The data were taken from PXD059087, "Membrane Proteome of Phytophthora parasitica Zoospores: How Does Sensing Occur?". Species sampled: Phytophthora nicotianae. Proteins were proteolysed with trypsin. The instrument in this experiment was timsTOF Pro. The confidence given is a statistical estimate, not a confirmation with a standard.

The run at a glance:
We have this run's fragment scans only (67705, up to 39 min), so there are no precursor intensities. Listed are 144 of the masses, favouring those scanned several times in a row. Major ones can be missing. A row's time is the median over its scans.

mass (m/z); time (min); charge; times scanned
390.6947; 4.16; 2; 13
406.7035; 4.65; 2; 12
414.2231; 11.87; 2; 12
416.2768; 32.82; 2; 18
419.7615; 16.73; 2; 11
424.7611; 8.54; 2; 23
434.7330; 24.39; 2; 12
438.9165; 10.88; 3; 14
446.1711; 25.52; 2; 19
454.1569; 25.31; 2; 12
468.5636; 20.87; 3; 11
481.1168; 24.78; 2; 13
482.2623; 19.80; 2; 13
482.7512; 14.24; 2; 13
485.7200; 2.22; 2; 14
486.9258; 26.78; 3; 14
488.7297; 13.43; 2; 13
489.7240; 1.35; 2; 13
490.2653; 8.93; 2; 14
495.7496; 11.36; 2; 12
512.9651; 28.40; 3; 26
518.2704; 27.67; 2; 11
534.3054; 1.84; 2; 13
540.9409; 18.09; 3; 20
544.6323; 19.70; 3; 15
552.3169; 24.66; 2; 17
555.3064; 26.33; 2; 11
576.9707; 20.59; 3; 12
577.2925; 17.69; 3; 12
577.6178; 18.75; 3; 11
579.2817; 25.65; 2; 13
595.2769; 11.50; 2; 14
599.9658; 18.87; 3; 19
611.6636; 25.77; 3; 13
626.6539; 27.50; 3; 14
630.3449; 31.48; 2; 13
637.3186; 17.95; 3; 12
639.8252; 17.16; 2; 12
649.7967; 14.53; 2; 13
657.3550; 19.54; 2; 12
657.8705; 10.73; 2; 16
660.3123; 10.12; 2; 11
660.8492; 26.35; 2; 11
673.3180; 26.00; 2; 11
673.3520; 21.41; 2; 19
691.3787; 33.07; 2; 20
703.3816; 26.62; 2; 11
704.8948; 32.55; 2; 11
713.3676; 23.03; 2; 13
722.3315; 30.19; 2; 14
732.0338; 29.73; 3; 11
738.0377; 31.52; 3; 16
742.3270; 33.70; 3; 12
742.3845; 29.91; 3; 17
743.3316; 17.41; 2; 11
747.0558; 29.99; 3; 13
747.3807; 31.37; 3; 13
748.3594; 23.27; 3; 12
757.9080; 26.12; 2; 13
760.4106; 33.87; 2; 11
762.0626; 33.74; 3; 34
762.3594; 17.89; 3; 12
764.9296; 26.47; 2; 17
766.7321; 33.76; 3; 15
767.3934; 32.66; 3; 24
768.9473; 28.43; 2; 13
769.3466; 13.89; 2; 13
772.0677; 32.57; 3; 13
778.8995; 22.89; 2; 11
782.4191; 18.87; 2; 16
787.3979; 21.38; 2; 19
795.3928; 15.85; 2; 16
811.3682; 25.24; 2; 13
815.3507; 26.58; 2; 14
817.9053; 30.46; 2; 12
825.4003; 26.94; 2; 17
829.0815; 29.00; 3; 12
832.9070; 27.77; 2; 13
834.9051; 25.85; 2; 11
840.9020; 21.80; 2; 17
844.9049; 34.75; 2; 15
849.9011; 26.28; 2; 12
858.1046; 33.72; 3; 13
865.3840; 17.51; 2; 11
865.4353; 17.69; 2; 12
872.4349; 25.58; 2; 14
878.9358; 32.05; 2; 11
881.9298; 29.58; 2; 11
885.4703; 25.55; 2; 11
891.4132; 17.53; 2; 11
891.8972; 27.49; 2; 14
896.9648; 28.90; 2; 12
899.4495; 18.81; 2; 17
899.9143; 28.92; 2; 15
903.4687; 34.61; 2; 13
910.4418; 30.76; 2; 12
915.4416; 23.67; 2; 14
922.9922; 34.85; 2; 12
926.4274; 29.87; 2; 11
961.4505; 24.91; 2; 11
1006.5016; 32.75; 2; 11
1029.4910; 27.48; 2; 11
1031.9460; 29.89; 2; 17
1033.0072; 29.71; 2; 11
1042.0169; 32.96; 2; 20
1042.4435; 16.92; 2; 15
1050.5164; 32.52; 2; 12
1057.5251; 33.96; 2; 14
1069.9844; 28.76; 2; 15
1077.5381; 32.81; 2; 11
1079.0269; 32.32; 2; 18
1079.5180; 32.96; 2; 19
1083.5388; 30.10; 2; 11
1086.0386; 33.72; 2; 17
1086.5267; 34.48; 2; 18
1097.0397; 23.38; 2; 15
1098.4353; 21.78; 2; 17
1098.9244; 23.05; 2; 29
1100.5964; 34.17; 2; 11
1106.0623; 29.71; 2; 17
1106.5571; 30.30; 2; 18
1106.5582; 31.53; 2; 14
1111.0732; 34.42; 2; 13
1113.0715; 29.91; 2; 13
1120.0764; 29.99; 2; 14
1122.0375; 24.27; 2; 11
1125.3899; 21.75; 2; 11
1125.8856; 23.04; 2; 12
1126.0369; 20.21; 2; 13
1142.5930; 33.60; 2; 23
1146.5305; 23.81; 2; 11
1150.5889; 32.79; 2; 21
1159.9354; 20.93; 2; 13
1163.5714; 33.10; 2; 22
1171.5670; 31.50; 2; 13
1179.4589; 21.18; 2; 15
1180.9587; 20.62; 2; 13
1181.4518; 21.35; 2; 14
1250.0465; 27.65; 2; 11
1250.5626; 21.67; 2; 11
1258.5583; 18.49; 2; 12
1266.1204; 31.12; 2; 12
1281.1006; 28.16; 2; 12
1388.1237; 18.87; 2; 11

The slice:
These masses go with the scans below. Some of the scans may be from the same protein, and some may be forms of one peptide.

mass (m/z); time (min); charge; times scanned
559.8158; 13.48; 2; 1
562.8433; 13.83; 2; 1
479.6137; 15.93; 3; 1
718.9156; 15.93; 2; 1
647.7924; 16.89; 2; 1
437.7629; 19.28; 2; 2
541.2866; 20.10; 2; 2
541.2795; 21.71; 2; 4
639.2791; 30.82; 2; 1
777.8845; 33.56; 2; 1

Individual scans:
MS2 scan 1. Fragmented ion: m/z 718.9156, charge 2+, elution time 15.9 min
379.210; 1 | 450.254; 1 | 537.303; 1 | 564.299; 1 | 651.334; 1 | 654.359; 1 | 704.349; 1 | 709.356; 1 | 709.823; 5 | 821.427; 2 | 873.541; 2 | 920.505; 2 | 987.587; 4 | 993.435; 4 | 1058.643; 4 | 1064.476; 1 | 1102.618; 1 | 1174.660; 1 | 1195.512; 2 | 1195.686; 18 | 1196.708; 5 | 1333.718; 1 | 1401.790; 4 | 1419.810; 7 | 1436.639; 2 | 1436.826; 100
Peak annotations: 873.541 [y9]; 987.587 [y10 +N]; 1195.686 [y12 +HA]; 379.210 [b3 +LQH]; 450.254 [b4 +A]; 564.299 [b5 +N]; 821.427 [b8 +SAV]; 920.505 [b9 +V]; 704.349 [b7-18]; 1102.618 [b11-18]; 1436.826 [p]
Rank 1: LQHANSAVVLSAVK (probable)
Protein: Beta-adaptin protein C (AM587_10008994, W2P8X7)

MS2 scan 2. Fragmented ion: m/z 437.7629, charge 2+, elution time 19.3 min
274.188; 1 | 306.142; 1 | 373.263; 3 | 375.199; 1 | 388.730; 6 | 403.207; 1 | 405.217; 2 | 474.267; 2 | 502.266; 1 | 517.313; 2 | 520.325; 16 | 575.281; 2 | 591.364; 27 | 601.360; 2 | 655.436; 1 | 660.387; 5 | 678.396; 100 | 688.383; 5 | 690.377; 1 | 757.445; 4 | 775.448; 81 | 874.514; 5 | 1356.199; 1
Peak annotations: 274.188 [y2 +VR]; 520.325 [y4 +FV]; 591.364 [y5 +A]; 678.396 [y6 +S]; 775.448 [y7 +P]; 502.266 [b5]; 660.387 [y6-18]; 757.445 [y7-18]; 874.514 [p]; 405.217 [internal SAFV]
Rank 1: VPSAFVVR (secure)
Protein: Beta-adaptin protein C (AM587_10008994, W2P8X7)

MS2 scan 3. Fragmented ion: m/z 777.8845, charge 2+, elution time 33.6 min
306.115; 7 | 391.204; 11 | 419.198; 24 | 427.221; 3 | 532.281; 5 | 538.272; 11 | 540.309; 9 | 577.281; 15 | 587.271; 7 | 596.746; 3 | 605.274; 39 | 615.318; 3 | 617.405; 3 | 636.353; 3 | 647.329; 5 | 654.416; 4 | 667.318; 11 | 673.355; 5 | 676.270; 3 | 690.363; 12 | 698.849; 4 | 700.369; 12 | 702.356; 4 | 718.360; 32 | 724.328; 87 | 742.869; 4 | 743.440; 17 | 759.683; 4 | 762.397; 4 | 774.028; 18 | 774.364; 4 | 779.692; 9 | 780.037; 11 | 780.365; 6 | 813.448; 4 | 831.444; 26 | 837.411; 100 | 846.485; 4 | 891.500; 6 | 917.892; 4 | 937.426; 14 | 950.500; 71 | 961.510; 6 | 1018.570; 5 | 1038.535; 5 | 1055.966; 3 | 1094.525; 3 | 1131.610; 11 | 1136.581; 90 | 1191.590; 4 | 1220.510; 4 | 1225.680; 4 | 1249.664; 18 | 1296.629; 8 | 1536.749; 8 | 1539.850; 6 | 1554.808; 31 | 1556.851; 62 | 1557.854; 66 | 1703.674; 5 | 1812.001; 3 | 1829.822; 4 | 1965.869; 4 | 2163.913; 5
Peak annotations: 538.272 [y4]; 724.328 [y6 +GE]; 837.411 [y7 +I]; 950.500 [y8 +I]; 1136.581 [y9 +W]; 1249.664 [y10 +I]; 698.849 [y11^2 +M(ox)]; 306.115 [b3 +ASM(ox)]; 419.198 [b4 +I]; 605.274 [b5 +W]; 718.360 [b6 +I]; 831.444 [b7 +I]; 587.271 [b5-18]; 813.448 [b7-18]; 391.204 [a4]; 577.281 [a5]; 690.363 [a6]
Rank 1: ASM(ox)IWIIGEYAER (secure)
Protein: Beta-adaptin protein C (AM587_10008994, W2P8X7)

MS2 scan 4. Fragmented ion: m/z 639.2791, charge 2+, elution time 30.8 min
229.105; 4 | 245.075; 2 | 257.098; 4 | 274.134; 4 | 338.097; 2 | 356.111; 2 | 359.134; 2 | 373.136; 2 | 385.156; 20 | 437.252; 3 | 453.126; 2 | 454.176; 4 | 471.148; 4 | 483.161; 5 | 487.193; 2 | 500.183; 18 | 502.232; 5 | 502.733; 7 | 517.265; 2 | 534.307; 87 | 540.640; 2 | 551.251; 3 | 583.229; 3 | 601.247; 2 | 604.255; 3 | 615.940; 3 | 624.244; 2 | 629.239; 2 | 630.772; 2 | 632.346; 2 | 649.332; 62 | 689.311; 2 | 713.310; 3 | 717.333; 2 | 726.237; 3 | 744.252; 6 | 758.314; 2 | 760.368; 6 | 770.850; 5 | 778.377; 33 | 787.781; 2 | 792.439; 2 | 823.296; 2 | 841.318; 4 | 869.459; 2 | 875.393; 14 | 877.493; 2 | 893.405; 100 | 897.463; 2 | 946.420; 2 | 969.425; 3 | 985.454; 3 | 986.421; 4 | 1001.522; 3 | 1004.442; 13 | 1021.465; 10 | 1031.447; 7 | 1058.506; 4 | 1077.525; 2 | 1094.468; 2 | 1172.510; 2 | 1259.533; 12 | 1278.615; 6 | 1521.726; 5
Peak annotations: 437.252 [y3 +YVR]; 534.307 [y4 +P]; 649.332 [y5 +D]; 778.377 [y6 +E]; 893.405 [y7 +D]; 1021.465 [y8 +Q]; 257.098 [b2 +C(pyrocam)L]; 385.156 [b3 +Q]; 500.183 [b4 +D]; 744.252 [b6 +ED]; 760.368 [y6-18]; 875.393 [y7-18]; 1004.442 [y8-17]; 502.232 [y8-18^2]; 483.161 [b4-17]; 726.237 [b6-18]; 823.296 [b7-18]; 229.105 [a2]; 630.772 [p-17^2]; 373.136 [internal QDE]
Rank 1: C(pyrocam)LQDEDPYVR (favoured)
Protein: Beta-adaptin protein C (AM587_10008994, W2P8X7), if the peptide is right

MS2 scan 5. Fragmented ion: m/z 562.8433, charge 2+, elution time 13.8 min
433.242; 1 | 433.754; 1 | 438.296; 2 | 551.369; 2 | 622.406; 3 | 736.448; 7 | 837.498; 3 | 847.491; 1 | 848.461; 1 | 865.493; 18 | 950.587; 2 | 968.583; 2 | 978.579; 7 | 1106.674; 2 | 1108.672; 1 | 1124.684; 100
Peak annotations: 968.583 [y9]; 551.369 [b5]; 622.406 [b6 +A]; 736.448 [b7 +N]; 865.493 [b8 +E]; 978.579 [b9 +I]; 848.461 [b8-17]; 837.498 [a8]; 950.587 [a9]; 1124.684 [p]
Rank 1: RPAILANEIK (secure)
Protein: Beta-adaptin protein C (AM587_10008994, W2P8X7)

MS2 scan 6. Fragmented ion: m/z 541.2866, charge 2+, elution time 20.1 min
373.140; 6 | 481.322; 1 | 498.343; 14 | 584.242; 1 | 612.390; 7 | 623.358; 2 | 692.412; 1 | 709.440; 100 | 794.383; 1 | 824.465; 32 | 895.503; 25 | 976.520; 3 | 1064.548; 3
Peak annotations: 498.343 [y4]; 612.390 [y5 +N]; 709.440 [y6 +P]; 824.465 [y7 +D]; 895.503 [y8 +A]; 373.140 [b4]; 584.242 [b6 +PN]; 794.383 [b8 +PL]; 481.322 [y4-17]; 692.412 [y6-17]
Rank 1: DAADPNPLIR (secure)
Protein: Beta-adaptin protein C (AM587_10008994, W2P8X7)

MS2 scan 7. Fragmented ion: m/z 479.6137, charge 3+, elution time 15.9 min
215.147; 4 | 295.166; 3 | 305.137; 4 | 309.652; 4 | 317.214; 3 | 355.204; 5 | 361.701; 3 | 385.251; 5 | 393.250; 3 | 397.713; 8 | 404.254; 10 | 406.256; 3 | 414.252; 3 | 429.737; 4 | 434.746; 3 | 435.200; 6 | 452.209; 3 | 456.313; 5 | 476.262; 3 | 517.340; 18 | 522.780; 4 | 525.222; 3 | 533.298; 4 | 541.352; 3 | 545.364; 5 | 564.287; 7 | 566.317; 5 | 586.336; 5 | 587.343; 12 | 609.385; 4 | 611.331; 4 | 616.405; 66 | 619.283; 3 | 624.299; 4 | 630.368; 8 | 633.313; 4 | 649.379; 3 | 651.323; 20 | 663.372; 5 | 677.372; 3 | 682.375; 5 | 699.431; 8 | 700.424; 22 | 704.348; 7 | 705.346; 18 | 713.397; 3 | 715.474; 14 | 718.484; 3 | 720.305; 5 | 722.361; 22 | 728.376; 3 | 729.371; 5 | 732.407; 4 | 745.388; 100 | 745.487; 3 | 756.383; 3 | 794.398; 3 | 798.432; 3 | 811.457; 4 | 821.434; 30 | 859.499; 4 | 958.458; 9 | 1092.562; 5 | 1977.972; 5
Peak annotations: 317.214 [y3 +AVK]; 404.254 [y4 +S]; 517.340 [y5 +L]; 616.405 [y6 +V]; 715.474 [y7 +V]; 564.287 [b5]; 651.323 [b6 +S]; 722.361 [b7 +A]; 821.434 [b8 +V]; 385.251 [y8-17^2]; 633.313 [b6-18]; 704.348 [b7-18]
Rank 1: LQHANSAVVLSAVK (secure)
Protein: Beta-adaptin protein C (AM587_10008994, W2P8X7)

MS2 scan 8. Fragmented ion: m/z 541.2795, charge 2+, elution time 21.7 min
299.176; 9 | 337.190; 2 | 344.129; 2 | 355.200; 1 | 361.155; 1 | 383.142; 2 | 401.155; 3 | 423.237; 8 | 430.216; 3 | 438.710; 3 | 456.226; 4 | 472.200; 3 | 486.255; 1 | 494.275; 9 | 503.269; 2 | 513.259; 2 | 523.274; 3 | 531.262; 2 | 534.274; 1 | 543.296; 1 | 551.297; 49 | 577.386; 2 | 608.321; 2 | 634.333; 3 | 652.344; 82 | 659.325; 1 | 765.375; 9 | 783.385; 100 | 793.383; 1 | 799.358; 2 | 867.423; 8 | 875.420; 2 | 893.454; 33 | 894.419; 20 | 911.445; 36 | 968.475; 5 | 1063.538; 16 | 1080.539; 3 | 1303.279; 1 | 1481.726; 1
Peak annotations: 423.237 [y3 +FTR]; 494.275 [y4 +A]; 551.297 [y5 +G]; 652.344 [y6 +T]; 783.385 [y7 +M]; 911.445 [y8 +Q]; 456.226 [y8^2]; 299.176 [b3 +GLQ]; 430.216 [b4 +M]; 531.262 [b5 +T]; 659.325 [b7 +GA]; 534.274 [y5-17]; 634.333 [y6-18]; 765.375 [y7-18]; 894.419 [y8-17]; 503.269 [a5]; 361.155 [internal QMT]
Rank 1: GLQMTGAFTR (secure)
Protein: Beta-adaptin protein C (AM587_10008994, W2P8X7)

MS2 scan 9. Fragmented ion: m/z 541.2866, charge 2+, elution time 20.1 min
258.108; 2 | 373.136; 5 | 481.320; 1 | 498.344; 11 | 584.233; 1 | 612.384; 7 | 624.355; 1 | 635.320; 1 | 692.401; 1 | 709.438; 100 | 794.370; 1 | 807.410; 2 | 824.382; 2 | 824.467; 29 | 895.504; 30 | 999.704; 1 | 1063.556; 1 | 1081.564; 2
The same precursor as scan 6 and at about the same time. Recurring here: scan 6's b4, b6, b8, y4, y5, y6, y7 and y8.
Peak annotations: 498.344 [y4]; 612.384 [y5 +N]; 709.438 [y6 +P]; 824.467 [y7 +D]; 895.504 [y8 +A]; 258.108 [b3 +DAA]; 373.136 [b4 +D]; 584.233 [b6 +PN]; 794.370 [b8 +PL]; 481.320 [y4-17]; 1081.564 [p]
Rank 1: DAADPNPLIR (secure)
Protein: Beta-adaptin protein C (AM587_10008994, W2P8X7)

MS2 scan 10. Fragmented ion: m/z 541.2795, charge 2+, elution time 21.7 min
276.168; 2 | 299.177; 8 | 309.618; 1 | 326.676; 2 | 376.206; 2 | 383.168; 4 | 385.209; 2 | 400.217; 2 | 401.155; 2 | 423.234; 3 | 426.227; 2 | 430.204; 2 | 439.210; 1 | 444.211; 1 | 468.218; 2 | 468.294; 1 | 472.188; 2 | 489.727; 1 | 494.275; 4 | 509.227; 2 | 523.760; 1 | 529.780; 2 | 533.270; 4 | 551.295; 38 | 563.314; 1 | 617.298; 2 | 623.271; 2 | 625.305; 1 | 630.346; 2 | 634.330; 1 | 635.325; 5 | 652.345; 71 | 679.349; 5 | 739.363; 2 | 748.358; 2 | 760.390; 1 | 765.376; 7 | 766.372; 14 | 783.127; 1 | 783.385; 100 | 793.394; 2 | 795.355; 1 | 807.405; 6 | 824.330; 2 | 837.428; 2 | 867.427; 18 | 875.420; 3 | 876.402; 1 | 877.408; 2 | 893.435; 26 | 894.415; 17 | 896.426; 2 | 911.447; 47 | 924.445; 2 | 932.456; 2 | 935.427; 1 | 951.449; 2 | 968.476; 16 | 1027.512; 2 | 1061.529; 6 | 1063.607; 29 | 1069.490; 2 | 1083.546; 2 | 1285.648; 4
The same precursor as scan 8 and at about the same time. The peaks in common include that scan's b3, y3, y4, y5, y6, y7 and y8.
Peak annotations: 276.168 [y2 +TR]; 423.234 [y3 +F]; 494.275 [y4 +A]; 551.295 [y5 +G]; 652.345 [y6 +T]; 326.676 [y6^2]; 783.385 [y7 +M]; 911.447 [y8 +Q]; 299.177 [b3 +GLQ]; 634.330 [y6-18]; 635.325 [y6-17]; 765.376 [y7-18]; 893.435 [y8-18]; 894.415 [y8-17]
Rank 1: GLQMTGAFTR (secure)
Protein: Beta-adaptin protein C (AM587_10008994, W2P8X7)

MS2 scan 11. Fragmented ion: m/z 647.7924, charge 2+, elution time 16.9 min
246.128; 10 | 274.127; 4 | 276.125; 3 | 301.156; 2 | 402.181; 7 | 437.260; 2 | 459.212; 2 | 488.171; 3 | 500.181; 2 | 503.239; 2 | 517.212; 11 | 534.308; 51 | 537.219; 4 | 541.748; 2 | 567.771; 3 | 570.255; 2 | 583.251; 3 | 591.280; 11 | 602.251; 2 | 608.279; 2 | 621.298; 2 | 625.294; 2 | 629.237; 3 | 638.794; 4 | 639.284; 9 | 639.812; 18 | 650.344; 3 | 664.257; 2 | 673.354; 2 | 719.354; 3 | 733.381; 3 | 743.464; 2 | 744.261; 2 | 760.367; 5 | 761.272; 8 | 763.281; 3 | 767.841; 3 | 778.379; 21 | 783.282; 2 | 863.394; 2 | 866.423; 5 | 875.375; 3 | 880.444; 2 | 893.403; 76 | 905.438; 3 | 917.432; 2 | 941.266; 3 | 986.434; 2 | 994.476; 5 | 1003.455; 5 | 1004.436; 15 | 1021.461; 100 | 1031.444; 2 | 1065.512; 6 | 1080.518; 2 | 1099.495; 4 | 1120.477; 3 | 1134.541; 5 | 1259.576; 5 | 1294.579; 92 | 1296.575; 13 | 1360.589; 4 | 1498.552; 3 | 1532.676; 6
Peak annotations: 534.308 [y4]; 778.379 [y6 +ED]; 893.403 [y7 +D]; 1021.461 [y8 +Q]; 1134.541 [y9 +L]; 567.771 [y9^2]; 274.127 [b2 +C(cam)L]; 402.181 [b3 +Q]; 517.212 [b4 +D]; 761.272 [b6 +ED]; 1120.477 [b9 +PYV]; 760.367 [y6-18]; 875.375 [y7-18]; 1003.455 [y8-18]; 1004.436 [y8-17]; 500.181 [b4-17]; 744.261 [b6-17]; 246.128 [a2]; 638.794 [p-18^2]; 639.284 [p-17^2]; 1294.579 [p]
Rank 1: C(cam)LQDEDPYVR (secure)
Protein: Beta-adaptin protein C (AM587_10008994, W2P8X7)

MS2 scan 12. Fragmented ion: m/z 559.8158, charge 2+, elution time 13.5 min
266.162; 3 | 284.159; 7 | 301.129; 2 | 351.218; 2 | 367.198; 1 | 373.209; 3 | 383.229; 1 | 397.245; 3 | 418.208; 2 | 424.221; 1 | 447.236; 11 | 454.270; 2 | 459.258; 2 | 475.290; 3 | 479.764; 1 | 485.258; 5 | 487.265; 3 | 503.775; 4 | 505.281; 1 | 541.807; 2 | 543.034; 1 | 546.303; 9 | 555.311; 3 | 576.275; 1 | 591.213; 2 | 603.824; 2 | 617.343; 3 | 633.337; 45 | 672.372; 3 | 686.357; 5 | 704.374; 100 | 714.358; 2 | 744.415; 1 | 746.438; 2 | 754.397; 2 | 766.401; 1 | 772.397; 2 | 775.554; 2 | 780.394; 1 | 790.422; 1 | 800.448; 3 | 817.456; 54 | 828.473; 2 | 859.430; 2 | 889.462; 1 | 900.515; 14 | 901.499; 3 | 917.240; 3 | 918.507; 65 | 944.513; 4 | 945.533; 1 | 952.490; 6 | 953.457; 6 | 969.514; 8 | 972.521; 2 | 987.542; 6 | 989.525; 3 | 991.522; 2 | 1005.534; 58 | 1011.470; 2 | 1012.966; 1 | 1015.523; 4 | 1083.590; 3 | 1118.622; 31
Peak annotations: 447.236 [y3 +YHK]; 546.303 [y4 +V]; 633.337 [y5 +S]; 704.374 [y6 +A]; 817.456 [y7 +L]; 918.507 [y8 +T]; 1005.534 [y9 +S]; 972.521 [b9]; 266.162 [y2-18]; 686.357 [y6-18]; 284.159 [b3-18]; 397.245 [b4-18]; 555.311 [b6-18]; 1118.622 [p]; 301.129 [internal YH]; 373.209 [internal STLA]
Rank 1: ISTLASVYHK (secure)
Protein: Beta-adaptin protein C (AM587_10008994, W2P8X7)

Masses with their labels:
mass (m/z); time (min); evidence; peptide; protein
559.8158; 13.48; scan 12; ISTLASVYHK; Beta-adaptin protein C (W2P8X7)
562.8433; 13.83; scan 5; RPAILANEIK; Beta-adaptin protein C (W2P8X7)
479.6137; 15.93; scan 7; LQHANSAVVLSAVK; Beta-adaptin protein C (W2P8X7)
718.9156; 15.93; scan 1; LQHANSAVVLSAVK; Beta-adaptin protein C (W2P8X7)
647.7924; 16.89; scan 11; C(cam)LQDEDPYVR; Beta-adaptin protein C (W2P8X7)
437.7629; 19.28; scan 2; VPSAFVVR; Beta-adaptin protein C (W2P8X7)
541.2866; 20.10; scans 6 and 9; DAADPNPLIR; Beta-adaptin protein C (W2P8X7)
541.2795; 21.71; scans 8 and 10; GLQMTGAFTR; Beta-adaptin protein C (W2P8X7)
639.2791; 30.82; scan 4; C(pyrocam)LQDEDPYVR (uncertain); Beta-adaptin protein C (W2P8X7), if the peptide is right
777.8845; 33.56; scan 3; ASM(ox)IWIIGEYAER; Beta-adaptin protein C (W2P8X7)

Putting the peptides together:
- Scans 1, 2, 3, 5, 6, 7, 8, 9, 10, 11 and 12: 8 peptides of Beta-adaptin protein C (AM587_10008994, W2P8X7). These scans cover residues 110-119, 145-154, 264-277, 328-337, 461-473, 582-599 and 697-706 of its 915 residues. Scan 4 may belong here too.